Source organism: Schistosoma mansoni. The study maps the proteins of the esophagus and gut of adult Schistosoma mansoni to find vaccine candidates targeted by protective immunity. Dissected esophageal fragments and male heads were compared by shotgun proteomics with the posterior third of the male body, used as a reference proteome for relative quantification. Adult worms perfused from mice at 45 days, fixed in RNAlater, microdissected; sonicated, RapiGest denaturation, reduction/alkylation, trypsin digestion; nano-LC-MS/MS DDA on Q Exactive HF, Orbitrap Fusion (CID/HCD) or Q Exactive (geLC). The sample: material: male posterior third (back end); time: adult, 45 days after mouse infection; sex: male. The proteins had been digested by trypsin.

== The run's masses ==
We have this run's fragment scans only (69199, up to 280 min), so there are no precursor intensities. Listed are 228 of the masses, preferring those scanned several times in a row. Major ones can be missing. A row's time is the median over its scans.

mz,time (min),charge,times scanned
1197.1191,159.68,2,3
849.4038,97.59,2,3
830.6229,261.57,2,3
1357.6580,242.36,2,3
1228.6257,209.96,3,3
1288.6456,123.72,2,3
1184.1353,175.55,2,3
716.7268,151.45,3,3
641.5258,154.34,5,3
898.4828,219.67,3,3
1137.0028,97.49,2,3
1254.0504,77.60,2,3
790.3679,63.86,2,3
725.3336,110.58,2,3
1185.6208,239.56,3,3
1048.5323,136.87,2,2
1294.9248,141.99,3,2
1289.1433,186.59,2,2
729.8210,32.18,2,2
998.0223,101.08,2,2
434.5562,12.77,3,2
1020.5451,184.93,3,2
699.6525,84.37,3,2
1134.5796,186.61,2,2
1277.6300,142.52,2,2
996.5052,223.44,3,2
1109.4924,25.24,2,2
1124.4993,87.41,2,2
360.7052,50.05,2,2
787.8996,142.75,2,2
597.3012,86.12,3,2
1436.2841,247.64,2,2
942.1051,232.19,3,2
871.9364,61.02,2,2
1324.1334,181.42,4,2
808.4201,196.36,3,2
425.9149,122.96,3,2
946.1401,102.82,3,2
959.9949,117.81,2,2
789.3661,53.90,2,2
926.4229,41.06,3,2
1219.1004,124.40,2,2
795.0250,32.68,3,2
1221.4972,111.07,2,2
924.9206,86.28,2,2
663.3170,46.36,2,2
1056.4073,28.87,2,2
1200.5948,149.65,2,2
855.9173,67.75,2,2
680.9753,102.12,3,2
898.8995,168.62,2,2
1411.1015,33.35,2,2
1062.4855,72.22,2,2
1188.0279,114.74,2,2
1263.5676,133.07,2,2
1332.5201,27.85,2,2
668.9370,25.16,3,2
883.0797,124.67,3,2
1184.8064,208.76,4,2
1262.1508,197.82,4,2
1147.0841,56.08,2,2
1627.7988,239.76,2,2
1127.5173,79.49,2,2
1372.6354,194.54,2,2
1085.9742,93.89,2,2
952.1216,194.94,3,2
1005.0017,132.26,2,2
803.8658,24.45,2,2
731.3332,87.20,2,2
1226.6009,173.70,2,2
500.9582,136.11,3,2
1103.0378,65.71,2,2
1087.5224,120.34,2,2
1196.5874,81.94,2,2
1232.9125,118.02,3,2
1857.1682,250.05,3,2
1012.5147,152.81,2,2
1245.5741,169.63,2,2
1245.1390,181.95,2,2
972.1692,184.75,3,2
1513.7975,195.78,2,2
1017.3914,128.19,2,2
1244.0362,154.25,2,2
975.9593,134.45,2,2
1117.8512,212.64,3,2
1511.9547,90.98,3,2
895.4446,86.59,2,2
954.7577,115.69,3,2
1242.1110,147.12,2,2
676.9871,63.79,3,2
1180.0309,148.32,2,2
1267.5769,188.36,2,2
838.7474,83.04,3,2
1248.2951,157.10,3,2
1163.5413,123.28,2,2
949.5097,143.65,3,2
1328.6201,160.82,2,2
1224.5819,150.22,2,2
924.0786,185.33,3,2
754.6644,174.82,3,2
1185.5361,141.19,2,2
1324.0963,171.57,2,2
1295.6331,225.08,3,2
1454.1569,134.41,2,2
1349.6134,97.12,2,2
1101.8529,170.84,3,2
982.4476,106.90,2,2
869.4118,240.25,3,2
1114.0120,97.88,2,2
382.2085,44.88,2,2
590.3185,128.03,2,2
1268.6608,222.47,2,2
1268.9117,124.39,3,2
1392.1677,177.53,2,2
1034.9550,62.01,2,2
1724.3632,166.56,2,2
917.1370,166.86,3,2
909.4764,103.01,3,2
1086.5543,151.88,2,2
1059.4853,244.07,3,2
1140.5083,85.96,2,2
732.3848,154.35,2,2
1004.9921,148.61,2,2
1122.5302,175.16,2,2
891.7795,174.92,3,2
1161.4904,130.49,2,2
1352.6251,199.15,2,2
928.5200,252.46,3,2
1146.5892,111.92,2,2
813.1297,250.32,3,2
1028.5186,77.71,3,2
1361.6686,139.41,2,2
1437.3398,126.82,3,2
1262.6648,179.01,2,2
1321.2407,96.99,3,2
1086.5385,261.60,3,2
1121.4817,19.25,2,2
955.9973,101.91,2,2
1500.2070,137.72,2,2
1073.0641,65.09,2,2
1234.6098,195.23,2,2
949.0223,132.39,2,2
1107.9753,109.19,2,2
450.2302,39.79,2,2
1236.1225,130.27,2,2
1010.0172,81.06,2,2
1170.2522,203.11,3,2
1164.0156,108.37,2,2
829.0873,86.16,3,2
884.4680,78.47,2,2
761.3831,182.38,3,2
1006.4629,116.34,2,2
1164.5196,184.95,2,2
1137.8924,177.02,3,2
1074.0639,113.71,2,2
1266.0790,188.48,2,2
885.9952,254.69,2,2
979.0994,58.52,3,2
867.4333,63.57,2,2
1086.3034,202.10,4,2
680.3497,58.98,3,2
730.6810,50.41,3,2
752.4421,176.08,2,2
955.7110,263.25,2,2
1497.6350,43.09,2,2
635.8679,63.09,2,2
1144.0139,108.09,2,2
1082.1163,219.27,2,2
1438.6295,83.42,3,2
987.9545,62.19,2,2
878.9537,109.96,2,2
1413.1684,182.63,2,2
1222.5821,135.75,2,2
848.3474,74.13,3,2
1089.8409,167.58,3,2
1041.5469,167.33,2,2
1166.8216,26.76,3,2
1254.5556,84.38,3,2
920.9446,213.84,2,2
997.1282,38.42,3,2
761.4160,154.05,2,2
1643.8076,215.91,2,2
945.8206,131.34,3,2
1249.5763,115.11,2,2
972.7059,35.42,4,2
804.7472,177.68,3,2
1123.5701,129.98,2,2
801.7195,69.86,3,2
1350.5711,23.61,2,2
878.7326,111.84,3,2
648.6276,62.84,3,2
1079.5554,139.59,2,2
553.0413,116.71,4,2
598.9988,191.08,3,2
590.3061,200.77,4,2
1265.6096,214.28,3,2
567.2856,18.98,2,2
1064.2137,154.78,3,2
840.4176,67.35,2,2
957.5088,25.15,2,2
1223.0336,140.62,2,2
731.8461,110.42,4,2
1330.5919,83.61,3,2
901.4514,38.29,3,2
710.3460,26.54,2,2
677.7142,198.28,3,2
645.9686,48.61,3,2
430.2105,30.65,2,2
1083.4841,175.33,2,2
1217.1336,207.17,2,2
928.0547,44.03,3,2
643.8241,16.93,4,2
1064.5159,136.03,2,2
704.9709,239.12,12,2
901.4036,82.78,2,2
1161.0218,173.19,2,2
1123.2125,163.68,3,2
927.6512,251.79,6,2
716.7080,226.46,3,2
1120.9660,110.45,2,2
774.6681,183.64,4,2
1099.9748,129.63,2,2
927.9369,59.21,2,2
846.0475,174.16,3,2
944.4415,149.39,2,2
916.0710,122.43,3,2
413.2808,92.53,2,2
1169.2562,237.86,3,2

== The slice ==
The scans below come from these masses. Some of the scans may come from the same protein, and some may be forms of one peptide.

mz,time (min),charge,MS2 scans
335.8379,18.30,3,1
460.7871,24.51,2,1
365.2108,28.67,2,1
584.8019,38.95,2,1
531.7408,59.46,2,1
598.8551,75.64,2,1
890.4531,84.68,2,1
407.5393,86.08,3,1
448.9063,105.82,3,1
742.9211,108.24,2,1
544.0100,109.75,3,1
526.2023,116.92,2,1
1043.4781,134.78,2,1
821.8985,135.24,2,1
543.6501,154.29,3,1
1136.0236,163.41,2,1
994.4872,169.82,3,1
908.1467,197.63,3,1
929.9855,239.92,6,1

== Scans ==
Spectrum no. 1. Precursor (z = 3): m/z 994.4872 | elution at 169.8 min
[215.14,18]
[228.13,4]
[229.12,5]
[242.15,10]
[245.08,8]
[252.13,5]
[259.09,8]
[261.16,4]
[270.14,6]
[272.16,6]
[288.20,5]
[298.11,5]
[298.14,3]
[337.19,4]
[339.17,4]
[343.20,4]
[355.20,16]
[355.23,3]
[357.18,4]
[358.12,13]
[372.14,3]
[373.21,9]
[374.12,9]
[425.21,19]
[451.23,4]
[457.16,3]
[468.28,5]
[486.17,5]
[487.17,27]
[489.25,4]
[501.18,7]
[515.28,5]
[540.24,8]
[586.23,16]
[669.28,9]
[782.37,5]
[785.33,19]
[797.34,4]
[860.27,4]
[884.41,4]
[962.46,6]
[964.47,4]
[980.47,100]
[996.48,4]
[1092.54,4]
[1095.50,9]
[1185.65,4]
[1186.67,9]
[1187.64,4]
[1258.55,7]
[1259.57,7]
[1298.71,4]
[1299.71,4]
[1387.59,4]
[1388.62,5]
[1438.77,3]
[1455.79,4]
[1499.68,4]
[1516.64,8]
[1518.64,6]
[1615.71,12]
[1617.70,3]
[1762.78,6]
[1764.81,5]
Matched peaks: 980.47 [y8], 425.21 [y3], 215.14 [LT internal], 355.20 [b4-H2O], 1615.71 [y13], 242.15 [IQ internal], 1095.50 [y9], 373.21 [b4], 669.28 [y5], 1516.64 [y12], 245.08 [ED internal], 540.24 [y4], 259.09 [EE internal], 1258.55 [y10], 962.46 [y8-H2O], 272.16 [b3], 1762.78 [y14], 468.28 [b5-H2O], 782.37 [y6], 229.12 [VE internal], 1387.59 [y11], 343.20 [TIQ internal], 355.23 [IQL internal]
Sequence: SALTIQLIQNHFVEEYDPTIEDSYR
Confidence: 0.99
Source protein: small monomeric GTPase (Smras1, Q26560)

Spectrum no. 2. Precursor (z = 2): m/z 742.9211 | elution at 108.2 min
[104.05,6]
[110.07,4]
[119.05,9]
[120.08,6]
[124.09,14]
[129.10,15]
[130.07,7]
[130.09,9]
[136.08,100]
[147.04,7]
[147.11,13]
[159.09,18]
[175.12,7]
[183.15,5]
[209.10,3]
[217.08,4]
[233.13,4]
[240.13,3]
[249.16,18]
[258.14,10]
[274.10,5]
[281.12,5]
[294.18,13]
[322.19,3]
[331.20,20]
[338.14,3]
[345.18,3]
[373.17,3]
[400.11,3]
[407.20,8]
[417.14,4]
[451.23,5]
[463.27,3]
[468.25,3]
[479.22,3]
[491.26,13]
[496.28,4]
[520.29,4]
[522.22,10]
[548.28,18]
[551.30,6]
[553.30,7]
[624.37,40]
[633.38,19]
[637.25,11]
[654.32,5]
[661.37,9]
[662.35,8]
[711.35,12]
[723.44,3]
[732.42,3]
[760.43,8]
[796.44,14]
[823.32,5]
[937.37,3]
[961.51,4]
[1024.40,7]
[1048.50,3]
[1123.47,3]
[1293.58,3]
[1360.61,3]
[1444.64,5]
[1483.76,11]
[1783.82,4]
Matched peaks: 136.08 [Y immonium], 624.37 [y6], 331.20 [y3], 249.16 [a2], 129.10 [y1-H2O], 147.11 [y1], 294.18 [VPP internal], 130.09 [y1-NH3], 274.10 [SEG internal], 373.17 [SEGV internal], 723.44 [y7]
Sequence: YLSEGVIVPPVPSK
Confidence: 0.90
Source protein: Sortingnexin-related (A0A5K4EDT8)

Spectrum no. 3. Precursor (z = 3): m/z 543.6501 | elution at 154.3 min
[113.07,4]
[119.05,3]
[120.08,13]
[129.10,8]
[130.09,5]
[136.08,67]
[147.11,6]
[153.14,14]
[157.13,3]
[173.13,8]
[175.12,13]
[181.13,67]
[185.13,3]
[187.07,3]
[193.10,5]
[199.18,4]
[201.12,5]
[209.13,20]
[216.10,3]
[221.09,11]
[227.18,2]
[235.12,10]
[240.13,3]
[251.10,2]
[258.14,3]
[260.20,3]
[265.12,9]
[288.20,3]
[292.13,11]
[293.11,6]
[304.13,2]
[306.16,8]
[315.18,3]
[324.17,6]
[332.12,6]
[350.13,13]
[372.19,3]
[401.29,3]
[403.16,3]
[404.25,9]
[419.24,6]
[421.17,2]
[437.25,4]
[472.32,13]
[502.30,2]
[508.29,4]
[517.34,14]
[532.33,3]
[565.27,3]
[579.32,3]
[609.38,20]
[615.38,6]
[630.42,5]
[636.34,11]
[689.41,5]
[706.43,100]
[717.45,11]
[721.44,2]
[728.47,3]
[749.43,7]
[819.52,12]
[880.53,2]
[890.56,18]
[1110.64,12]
Matched peaks: 136.08 [Y immonium], 517.34 [y5], 717.45 [y7], 636.34 [b7], 404.25 [y4], 306.16 [b3-H2O], 129.10 [y1-H2O], 749.43 [b8], 324.17 [b3], 419.24 [b4-H2O], 147.11 [y1], 130.09 [y1-NH3], 630.42 [y6], 437.25 [b4], 508.29 [b5], 258.14 [LGS internal], 240.13 [LGS-H2O internal], 260.20 [y2], 579.32 [b6]
Sequence: VSHLAAGLYSILGSIK
Confidence: 0.99
Source protein: long-chain-fatty-acid--CoA ligase (A0A3Q0KJU6)

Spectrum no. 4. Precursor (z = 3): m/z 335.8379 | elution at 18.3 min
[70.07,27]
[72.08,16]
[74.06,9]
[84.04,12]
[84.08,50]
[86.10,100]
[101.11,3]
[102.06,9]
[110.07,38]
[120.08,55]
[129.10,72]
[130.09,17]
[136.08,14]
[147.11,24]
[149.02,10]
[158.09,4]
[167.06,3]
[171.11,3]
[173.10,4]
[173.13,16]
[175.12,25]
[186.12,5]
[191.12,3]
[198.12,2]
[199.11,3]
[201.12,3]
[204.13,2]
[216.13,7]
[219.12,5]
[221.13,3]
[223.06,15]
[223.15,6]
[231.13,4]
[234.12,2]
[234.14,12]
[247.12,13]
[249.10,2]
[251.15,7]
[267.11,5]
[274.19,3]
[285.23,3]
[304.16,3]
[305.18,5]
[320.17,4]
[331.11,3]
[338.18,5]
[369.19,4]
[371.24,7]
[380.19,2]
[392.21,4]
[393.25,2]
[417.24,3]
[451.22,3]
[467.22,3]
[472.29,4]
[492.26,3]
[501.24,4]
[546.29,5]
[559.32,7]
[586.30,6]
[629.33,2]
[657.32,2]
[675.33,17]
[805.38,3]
Matched peaks: 86.10 [L/I immonium], 129.10 [y1-H2O], 120.08 [F immonium], 84.08 [K-NH3 immonium], 110.07 [H immonium], 147.11 [y1], 130.09 [y1-NH3], 173.13 [a2], 84.04 [E-H2O immonium], 234.14 [y2], 102.06 [E immonium], 74.06 [y1^2], 251.15 [LH internal], 216.13 [y2-H2O], 223.15 [LH-CO internal], 267.11 [HE internal], 338.18 [b3], 305.18 [y3], 392.21 [y4], 320.17 [b3-H2O], 805.38 [y7], 101.11 [K immonium], 201.12 [b2], 467.22 [b4], 451.22 [y8-NH3^2], 249.10 [HE-H2O internal], 380.19 [LHE internal]
Sequence: SLHEFSASK
Confidence: 0.99
Source protein: Putative leucine-rich repeat-containing protein (G4VF95)

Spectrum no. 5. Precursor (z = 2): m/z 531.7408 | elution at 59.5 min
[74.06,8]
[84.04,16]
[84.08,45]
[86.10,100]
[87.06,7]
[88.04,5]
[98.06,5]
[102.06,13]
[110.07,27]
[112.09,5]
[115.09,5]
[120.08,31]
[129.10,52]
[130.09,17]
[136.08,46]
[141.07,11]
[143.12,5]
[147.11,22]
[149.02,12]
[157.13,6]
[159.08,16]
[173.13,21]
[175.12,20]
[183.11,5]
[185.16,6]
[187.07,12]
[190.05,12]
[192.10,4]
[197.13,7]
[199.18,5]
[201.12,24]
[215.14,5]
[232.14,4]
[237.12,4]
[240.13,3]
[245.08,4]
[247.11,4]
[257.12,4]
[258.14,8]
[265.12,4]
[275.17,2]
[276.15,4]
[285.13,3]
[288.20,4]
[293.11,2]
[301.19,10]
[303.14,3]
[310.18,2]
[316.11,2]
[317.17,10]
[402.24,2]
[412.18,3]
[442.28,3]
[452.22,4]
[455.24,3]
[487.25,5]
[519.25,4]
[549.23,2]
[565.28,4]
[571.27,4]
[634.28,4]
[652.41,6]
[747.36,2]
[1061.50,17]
Matched peaks: 86.10 [L/I immonium], 129.10 [y1-H2O], 84.08 [K-NH3 immonium], 147.11 [y1], 130.09 [y1-NH3], 84.04 [E-H2O immonium], 159.08 [a2], 102.06 [E immonium], 187.07 [b2], 258.14 [y2-H2O], 88.04 [D immonium], 634.28 [y5], 276.15 [y2], 519.25 [y4], 316.11 [b3], 747.36 [y6]
Sequence: ADELDGWEK
Confidence: 0.99
Source protein: Sortingnexin-related (A0A5K4EDT8)

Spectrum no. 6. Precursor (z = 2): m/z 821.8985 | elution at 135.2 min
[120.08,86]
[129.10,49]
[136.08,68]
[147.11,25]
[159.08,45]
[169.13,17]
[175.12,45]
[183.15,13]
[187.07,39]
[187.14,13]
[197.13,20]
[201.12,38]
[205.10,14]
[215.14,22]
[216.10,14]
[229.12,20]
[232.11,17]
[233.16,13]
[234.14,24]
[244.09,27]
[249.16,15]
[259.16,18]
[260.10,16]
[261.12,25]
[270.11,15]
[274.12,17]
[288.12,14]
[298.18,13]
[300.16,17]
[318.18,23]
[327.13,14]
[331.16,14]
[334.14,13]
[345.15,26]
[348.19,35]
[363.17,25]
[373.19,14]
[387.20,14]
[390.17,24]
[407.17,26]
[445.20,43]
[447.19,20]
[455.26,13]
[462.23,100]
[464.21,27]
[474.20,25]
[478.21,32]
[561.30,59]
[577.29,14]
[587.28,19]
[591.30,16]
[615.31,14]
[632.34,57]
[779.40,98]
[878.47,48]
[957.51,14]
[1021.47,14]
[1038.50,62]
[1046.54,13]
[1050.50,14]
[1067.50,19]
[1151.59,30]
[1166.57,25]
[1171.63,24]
Matched peaks: 462.23 [y4], 779.40 [y7], 120.08 [F immonium], 1038.50 [y9], 561.30 [y5], 632.34 [y6], 129.10 [y1-H2O], 878.47 [y8], 159.08 [b2], 445.20 [y4-NH3], 187.07 [GE internal], 348.19 [y3], 478.21 [GFLC(+57.02) internal], 1151.59 [y10], 244.09 [GEG internal], 407.17 [C(+57.02)VF internal], 474.20 [b5-H2O], 147.11 [y1], 234.14 [y2], 318.18 [GFL internal], 587.28 [b6-H2O], 232.11 [C(+57.02)V-CO internal], 274.12 [LC(+57.02) internal], 260.10 [C(+57.02)V internal], 270.11 [b3-H2O], 205.10 [GF internal], 288.12 [b3], 1021.47 [y9-NH3], 331.16 [y3-NH3], 615.31 [y6-NH3], 327.13 [b4-H2O], 373.19 [LC(+57.02)V internal], 334.14 [EGF internal]
Sequence: TGEGFLC(+57.02)VFAVNNSK
Confidence: 0.99
Source protein: small monomeric GTPase (Smras1, Q26560)

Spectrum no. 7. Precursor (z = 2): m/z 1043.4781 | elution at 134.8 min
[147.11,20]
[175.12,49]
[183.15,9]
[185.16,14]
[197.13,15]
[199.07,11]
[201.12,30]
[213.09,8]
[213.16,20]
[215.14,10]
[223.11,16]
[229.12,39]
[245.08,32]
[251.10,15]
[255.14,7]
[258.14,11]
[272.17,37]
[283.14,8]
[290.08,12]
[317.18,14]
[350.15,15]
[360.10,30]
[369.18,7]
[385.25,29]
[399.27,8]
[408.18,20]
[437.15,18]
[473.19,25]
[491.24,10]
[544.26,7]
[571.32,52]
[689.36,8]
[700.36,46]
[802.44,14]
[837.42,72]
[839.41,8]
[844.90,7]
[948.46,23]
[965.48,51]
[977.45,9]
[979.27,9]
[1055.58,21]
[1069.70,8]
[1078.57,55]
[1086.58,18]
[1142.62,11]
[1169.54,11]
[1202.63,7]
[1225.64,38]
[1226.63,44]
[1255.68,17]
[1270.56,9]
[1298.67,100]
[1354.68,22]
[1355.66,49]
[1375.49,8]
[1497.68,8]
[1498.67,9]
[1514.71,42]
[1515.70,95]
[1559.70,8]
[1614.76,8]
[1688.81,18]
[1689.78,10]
Matched peaks: 837.42 [y7], 1078.57 [y9], 571.32 [y5], 965.48 [y8], 175.12 [y1], 700.36 [y6], 1514.71 [y12], 229.12 [b2], 1225.64 [y10], 272.17 [y2], 245.08 [DE internal], 201.12 [a2], 360.10 [DED internal], 385.25 [y3], 473.19 [b4], 948.46 [y8-NH3], 1354.68 [y11], 437.15 [C(+57.02)EF internal], 290.08 [C(+57.02)E internal], 1497.68 [y12-NH3], 255.14 [y2-NH3]
Sequence: IDEDVC(+57.02)EFLQHEGELPR
Confidence: 0.99
Source protein: Sortingnexin-related (A0A5K4EDT8)

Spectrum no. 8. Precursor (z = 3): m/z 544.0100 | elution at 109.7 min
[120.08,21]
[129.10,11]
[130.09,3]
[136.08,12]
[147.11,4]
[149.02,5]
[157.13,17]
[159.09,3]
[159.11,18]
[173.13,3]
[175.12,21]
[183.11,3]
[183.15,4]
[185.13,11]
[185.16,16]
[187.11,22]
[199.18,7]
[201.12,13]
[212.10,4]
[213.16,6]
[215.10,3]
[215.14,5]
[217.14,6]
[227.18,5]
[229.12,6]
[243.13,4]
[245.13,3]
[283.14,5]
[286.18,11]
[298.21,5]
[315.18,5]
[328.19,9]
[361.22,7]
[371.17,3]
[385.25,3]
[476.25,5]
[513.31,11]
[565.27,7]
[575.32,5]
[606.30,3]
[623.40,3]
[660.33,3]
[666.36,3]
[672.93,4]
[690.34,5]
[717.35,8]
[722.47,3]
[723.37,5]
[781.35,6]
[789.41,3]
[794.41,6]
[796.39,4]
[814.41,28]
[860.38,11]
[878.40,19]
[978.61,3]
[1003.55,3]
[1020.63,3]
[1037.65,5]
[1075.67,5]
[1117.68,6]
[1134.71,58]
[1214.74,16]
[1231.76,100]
Matched peaks: 1231.76 [y11], 1134.71 [y10], 187.11 [b2], 175.12 [y1], 159.11 [a2], 185.16 [VI-CO internal], 1214.74 [y11-NH3], 286.18 [b3], 213.16 [VI internal], 1117.68 [y10-NH3], 1037.65 [y9], 283.14 [PNA internal], 672.93 [y12^2], 212.10 [PN internal], 722.47 [y13^2], 1020.63 [y9-NH3], 385.25 [y3]
Sequence: SVVIPPNALVVRPIR
Confidence: 0.99
Source protein: Putative leucine-rich repeat-containing protein (G4VF95)
Further peaks fit a co-eluting peptide: AILVDLEPGTM(+15.99)DSVR (3+, m/z 544.62): 185.13 [b2], 298.21 [b3], 361.22 [y3], 476.25 [y4], 781.35 [y7], 878.40 [y8]

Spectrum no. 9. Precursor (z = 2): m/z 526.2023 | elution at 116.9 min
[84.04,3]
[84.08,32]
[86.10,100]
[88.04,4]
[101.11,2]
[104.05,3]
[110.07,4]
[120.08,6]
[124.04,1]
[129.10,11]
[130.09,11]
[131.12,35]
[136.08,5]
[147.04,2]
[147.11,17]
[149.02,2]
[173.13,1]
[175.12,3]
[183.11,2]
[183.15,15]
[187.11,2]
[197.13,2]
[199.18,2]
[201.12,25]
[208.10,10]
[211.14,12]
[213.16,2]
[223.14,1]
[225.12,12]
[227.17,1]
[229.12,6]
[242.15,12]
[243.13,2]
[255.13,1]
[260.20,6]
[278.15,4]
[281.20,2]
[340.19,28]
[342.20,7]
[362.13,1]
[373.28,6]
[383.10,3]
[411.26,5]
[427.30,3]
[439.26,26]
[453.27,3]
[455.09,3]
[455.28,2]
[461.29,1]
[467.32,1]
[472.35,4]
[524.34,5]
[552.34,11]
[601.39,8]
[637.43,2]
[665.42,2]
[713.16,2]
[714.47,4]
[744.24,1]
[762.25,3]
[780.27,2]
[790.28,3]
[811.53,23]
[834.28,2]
Matched peaks: none made
Sequence: not identified

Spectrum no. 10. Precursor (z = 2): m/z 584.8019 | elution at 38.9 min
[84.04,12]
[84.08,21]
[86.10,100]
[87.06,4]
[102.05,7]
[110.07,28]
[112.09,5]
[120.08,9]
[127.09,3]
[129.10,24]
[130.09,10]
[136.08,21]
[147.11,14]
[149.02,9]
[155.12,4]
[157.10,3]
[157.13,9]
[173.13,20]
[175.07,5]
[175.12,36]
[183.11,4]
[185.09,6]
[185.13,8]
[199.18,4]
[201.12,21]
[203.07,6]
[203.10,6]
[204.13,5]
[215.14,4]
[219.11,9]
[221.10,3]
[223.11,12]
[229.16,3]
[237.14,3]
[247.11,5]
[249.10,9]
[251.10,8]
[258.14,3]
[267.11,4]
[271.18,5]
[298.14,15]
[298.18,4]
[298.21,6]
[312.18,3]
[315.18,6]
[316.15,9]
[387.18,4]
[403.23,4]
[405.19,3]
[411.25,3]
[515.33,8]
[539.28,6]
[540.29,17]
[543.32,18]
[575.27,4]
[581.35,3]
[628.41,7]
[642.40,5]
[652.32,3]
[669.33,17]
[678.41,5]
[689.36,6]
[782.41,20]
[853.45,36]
Matched peaks: 86.10 [L/I immonium], 175.12 [y1], 853.45 [y7], 110.07 [H immonium], 201.12 [SI internal], 173.13 [SI-CO internal], 782.41 [y6], 669.33 [y5], 540.29 [y4], 298.14 [b3-H2O], 84.04 [E-H2O immonium], 249.10 [EH-H2O internal], 316.15 [b3], 157.13 [IA-CO internal], 185.13 [IA internal], 102.05 [E immonium], 298.21 [IAI internal], 203.07 [b2], 175.07 [a2], 112.09 [R-NH3 immonium], 267.11 [EH internal], 403.23 [y3], 183.11 [SI-H2O internal], 387.18 [b4], 237.14 [HV internal]
Sequence: DSIAIEHVER
Confidence: 0.99
Source protein: long-chain-fatty-acid--CoA ligase (A0A3Q0KJU6)

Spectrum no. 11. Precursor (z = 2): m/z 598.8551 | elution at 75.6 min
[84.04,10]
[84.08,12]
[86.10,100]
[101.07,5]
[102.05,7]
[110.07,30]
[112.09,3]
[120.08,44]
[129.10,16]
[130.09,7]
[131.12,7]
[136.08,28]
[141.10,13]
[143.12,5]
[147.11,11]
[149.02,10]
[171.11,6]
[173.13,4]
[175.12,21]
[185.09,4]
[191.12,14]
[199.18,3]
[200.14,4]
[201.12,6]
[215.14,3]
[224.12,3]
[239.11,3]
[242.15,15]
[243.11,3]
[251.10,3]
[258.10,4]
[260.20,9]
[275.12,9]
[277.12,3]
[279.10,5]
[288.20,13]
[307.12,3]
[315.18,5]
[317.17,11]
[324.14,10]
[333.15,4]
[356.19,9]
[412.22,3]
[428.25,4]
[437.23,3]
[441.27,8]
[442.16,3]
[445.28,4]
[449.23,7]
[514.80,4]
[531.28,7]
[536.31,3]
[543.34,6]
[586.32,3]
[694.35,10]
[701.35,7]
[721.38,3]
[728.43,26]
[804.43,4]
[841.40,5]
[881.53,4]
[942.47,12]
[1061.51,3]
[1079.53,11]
Matched peaks: 86.10 [L/I immonium], 728.43 [y7], 129.10 [y1-H2O], 242.15 [b2], 84.08 [K-NH3 immonium], 147.11 [y1], 84.04 [Q-NH3 immonium], 356.19 [b3], 260.20 [y2], 130.09 [y1-NH3], 101.07 [Q immonium], 428.25 [y4-NH3], 445.28 [y4], 412.22 [NIPS internal]
Sequence: IQNIPSVQGLK
Confidence: 0.99
Source protein: Putative leucine-rich repeat-containing protein (G4VF95)

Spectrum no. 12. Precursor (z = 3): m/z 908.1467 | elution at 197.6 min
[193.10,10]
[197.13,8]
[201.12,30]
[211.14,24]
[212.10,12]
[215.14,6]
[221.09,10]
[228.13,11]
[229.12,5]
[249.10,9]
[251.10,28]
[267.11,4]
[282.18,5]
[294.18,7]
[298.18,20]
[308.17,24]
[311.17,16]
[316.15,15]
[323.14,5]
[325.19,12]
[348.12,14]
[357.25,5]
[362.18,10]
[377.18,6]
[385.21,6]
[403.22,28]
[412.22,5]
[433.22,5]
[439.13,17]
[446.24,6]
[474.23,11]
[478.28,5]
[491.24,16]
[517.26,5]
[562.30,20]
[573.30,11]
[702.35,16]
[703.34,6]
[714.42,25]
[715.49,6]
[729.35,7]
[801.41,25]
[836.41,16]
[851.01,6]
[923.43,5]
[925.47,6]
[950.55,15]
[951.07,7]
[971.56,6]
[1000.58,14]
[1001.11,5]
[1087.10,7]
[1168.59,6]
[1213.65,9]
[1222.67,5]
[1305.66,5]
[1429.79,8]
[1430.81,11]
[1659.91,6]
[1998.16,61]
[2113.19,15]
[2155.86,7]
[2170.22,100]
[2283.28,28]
Matched peaks: 2170.22 [y20], 1998.16 [y18], 2283.28 [y21], 251.10 [a2], 714.42 [y6], 298.18 [VPT internal], 439.13 [b3], 2113.19 [y19], 1213.65 [y22-NH3^2], 1429.79 [y13], 385.21 [LGDV internal], 971.56 [y9]
Sequence: DYC(+57.02)LGDVSLLRPTLFASVPTVLER with an M+1 precursor
Confidence: 0.50
Source protein: long-chain-fatty-acid--CoA ligase (A0A3Q0KJU6), if the peptide is right

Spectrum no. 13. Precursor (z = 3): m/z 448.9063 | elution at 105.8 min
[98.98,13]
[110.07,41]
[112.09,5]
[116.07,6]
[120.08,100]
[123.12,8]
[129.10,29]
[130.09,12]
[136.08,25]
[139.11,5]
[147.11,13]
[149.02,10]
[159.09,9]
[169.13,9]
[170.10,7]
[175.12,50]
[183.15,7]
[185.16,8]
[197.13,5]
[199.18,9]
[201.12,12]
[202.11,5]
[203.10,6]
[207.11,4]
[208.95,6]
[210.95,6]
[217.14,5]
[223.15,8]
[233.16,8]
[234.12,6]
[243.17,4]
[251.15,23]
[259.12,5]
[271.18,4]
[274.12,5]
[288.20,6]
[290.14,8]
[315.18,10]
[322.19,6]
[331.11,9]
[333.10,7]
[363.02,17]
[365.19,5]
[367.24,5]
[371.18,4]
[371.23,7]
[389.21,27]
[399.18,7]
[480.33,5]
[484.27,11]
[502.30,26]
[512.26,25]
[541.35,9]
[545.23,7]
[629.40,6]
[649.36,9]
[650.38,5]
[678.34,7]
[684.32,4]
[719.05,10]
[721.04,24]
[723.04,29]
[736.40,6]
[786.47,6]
Matched peaks: 120.08 [F immonium], 175.12 [y1], 110.07 [H immonium], 389.21 [y3], 502.30 [y4], 512.26 [b5], 251.15 [b2], 484.27 [a5], 649.36 [y5], 290.14 [y2], 223.15 [a2], 678.34 [b7-H2O], 399.18 [HGGF internal], 736.40 [y6], 365.19 [b4], 112.09 [R-NH3 immonium]
Sequence: IHGGFPSFLVDR
Confidence: 0.99
Source protein: long-chain-fatty-acid--CoA ligase (A0A3Q0KJU6)

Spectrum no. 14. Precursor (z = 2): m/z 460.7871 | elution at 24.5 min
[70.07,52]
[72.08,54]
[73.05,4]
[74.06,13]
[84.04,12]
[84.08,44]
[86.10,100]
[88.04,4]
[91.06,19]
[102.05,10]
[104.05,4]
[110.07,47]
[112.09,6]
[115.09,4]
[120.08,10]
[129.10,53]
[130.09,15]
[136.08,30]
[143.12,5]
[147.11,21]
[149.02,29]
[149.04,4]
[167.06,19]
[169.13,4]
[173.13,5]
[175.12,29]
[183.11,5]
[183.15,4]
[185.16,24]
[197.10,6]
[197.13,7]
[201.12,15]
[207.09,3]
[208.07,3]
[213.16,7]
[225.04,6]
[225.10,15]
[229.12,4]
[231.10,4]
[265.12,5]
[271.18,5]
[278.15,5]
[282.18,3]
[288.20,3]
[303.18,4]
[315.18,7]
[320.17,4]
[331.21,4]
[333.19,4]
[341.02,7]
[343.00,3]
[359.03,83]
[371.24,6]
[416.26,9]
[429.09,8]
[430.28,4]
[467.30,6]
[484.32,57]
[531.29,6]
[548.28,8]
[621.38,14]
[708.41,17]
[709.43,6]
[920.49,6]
Matched peaks: 86.10 [L/I immonium], 484.32 [y4], 72.08 [V immonium], 70.07 [P immonium], 110.07 [H immonium], 175.12 [y1], 185.16 [a2], 708.41 [y6], 225.10 [SH internal], 201.12 [LS internal], 621.38 [y5], 213.16 [b2], 197.13 [PV internal], 197.10 [SH-CO internal], 112.09 [R-NH3 immonium], 467.30 [y4-NH3], 173.13 [LS-CO internal], 183.11 [LS-H2O internal], 271.18 [y2-NH3], 169.13 [PV-CO internal], 288.20 [y2], 282.18 [b3-H2O], 207.09 [SH-H2O internal]
Sequence: VLSHPVLR
Confidence: 0.99
Source protein: Sortingnexin-related (A0A5K4EDT8)

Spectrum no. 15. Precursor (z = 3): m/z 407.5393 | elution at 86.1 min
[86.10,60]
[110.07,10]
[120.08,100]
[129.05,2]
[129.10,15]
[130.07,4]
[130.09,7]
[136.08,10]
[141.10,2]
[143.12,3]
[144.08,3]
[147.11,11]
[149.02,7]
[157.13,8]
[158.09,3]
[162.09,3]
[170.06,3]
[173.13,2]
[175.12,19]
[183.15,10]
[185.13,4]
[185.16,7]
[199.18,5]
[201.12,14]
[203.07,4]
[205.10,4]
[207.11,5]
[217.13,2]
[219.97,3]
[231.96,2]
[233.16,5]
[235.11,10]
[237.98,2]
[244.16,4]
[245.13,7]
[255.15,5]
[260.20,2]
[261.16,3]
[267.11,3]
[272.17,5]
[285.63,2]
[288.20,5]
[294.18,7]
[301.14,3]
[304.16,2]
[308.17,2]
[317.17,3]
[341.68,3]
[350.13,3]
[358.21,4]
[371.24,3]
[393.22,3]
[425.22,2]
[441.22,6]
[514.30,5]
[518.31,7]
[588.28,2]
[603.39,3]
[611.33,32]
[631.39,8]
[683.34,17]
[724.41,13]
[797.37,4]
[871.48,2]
Matched peaks: 120.08 [F immonium], 86.10 [L/I immonium], 611.33 [y5], 175.12 [y1], 724.41 [y6], 110.07 [H immonium], 235.11 [b2], 441.22 [y3], 233.16 [FL-CO internal], 207.11 [a2], 203.07 [SD internal], 261.16 [FL internal], 350.13 [b3], 158.09 [y1-NH3], 871.48 [y7], 308.17 [GLH internal], 304.16 [y2]
Sequence: FSDFLGLHER
Confidence: 0.99
Source protein: Sortingnexin-related (A0A5K4EDT8)

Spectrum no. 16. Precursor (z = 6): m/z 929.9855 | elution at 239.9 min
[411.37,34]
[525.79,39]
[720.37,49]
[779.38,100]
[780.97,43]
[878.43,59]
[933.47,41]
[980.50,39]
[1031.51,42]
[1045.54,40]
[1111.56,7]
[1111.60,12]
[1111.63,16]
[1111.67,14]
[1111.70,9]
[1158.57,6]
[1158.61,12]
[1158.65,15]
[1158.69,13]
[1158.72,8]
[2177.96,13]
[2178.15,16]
Matched peaks: none made
Sequence: no reliable match

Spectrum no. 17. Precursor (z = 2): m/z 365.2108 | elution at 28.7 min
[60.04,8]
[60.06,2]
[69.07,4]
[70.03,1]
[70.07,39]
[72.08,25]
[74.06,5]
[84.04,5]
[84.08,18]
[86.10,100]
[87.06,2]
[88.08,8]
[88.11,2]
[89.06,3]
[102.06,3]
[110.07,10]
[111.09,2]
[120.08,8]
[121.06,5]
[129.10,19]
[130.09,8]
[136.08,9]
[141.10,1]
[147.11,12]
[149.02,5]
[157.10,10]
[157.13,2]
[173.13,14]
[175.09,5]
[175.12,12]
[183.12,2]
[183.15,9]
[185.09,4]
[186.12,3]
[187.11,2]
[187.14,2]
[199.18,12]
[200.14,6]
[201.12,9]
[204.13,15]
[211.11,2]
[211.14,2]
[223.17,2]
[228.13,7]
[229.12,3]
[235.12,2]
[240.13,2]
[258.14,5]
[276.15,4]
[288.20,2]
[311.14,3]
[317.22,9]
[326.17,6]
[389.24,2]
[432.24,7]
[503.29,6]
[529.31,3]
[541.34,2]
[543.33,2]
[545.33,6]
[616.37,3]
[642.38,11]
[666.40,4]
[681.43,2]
Matched peaks: 86.10 [L/I immonium], 70.07 [P immonium], 129.10 [y1-H2O], 84.08 [K-NH3 immonium], 204.13 [y2], 147.11 [y1], 642.38 [y6], 157.10 [a2], 317.22 [y3], 183.15 [PI-CO internal], 201.12 [ID-CO internal], 130.09 [y1-NH3], 60.04 [a1], 432.24 [y4], 545.33 [y5], 326.17 [PID internal], 185.09 [b2], 186.12 [y2-H2O], 229.12 [ID internal], 187.11 [y2-NH3], 211.14 [PI internal]
Sequence: SPIDIGK
Confidence: 0.99
Source protein: Sortingnexin-related (A0A5K4EDT8)

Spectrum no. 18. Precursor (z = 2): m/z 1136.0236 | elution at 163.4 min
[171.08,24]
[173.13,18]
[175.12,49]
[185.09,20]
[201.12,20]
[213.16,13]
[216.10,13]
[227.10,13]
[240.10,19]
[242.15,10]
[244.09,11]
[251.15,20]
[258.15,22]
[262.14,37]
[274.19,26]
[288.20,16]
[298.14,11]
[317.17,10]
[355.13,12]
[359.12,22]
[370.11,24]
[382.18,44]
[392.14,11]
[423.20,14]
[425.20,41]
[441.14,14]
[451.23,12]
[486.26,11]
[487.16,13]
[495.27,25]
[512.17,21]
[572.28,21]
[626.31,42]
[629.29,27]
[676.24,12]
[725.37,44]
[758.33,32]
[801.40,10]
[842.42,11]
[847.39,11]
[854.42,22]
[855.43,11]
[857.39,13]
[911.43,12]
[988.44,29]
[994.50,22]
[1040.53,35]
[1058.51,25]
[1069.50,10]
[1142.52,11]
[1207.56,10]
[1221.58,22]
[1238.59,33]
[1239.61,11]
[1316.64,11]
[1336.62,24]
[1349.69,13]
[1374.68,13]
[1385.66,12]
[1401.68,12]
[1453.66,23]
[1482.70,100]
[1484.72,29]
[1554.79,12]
Matched peaks: none made
Sequence: unidentified

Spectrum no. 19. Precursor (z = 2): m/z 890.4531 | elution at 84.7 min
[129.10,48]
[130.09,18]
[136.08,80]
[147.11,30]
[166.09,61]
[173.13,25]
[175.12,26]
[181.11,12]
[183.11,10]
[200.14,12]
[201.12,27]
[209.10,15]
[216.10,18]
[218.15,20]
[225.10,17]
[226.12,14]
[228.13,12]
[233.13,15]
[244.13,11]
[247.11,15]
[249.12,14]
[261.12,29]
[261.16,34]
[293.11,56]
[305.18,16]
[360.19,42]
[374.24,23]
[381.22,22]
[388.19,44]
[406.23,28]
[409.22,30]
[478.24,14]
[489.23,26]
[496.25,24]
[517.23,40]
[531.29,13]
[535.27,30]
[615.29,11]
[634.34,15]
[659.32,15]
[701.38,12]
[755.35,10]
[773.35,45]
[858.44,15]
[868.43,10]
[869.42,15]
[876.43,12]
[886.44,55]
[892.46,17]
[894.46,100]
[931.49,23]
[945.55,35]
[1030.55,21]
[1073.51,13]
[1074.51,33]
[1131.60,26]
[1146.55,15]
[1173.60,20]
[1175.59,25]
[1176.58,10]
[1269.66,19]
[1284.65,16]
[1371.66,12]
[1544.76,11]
Matched peaks: 894.46 [y8], 136.08 [Y immonium], 886.44 [b8], 129.10 [y1-H2O], 773.35 [b7], 360.19 [PYV internal], 409.22 [b4], 535.27 [y5], 147.11 [y1], 261.12 [PY internal], 406.23 [y4], 201.12 [b2], 489.23 [PYVE internal], 173.13 [a2], 496.25 [b5], 381.22 [a4], 218.15 [y2], 130.09 [y1-NH3], 225.10 [HS internal], 305.18 [y3], 1284.65 [y11], 869.42 [b8-NH3], 233.13 [PY-CO internal], 209.10 [AH internal], 634.34 [y6], 858.44 [a8], 1146.55 [b10], 659.32 [b6], 478.24 [b5-H2O], 181.11 [AH-CO internal], 200.14 [y2-H2O], 228.13 [NI internal], 755.35 [b7-H2O], 183.11 [b2-H2O], 868.43 [b8-H2O]
Sequence: SLAHSYNIPYVETSAK
Confidence: 0.99
Source protein: small monomeric GTPase (Smras1, Q26560)

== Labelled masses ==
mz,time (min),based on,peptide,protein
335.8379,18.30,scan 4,SLHEFSASK,Putative leucine-rich repeat-containing protein (G4VF95)
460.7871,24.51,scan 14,VLSHPVLR,Sortingnexin-related (A0A5K4EDT8)
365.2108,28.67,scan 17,SPIDIGK,Sortingnexin-related (A0A5K4EDT8)
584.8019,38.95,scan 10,DSIAIEHVER,long-chain-fatty-acid--CoA ligase (A0A3Q0KJU6)
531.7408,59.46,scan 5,ADELDGWEK,Sortingnexin-related (A0A5K4EDT8)
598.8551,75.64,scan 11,IQNIPSVQGLK,Putative leucine-rich repeat-containing protein (G4VF95)
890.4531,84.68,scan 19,SLAHSYNIPYVETSAK,Smras1
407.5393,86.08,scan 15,FSDFLGLHER,Sortingnexin-related (A0A5K4EDT8)
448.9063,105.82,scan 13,IHGGFPSFLVDR,long-chain-fatty-acid--CoA ligase (A0A3Q0KJU6)
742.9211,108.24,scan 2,YLSEGVIVPPVPSK,Sortingnexin-related (A0A5K4EDT8)
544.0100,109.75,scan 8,SVVIPPNALVVRPIR,Putative leucine-rich repeat-containing protein (G4VF95)
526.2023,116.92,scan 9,unknown,-
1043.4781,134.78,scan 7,IDEDVC(+57.02)EFLQHEGELPR,Sortingnexin-related (A0A5K4EDT8)
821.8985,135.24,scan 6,TGEGFLC(+57.02)VFAVNNSK,Smras1
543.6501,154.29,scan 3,VSHLAAGLYSILGSIK,long-chain-fatty-acid--CoA ligase (A0A3Q0KJU6)
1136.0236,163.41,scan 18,unknown,-
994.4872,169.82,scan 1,SALTIQLIQNHFVEEYDPTIEDSYR,Smras1
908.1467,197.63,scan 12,DYC(+57.02)LGDVSLLRPTLFASVPTVLER with an M+1 precursor (uncertain),"long-chain-fatty-acid--CoA ligase (A0A3Q0KJU6), if the peptide is right"
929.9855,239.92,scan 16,unknown,-

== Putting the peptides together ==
- Scans 1, 6 and 19: 3 peptides of small monomeric GTPase (Smras1, Q26560). These scans cover residues 17-41, 74-88 and 132-147 of its 184 residues.
- Scans 2, 5, 7, 14, 15 and 17: 6 peptides of Sortingnexin-related (A0A5K4EDT8). These scans cover residues 44-50, 97-106, 111-124, 159-183 and 229-237 of its 440 residues.
- Scans 3, 10 and 13: 3 peptides of long-chain-fatty-acid--CoA ligase (A0A3Q0KJU6). These scans cover residues 110-125, 443-454 and 681-690 of its 768 residues. Scan 12 may belong here too.
- Scans 4, 8 and 11: 3 peptides of Putative leucine-rich repeat-containing protein (G4VF95). These scans cover residues 124-143 and 531-545 of its 574 residues.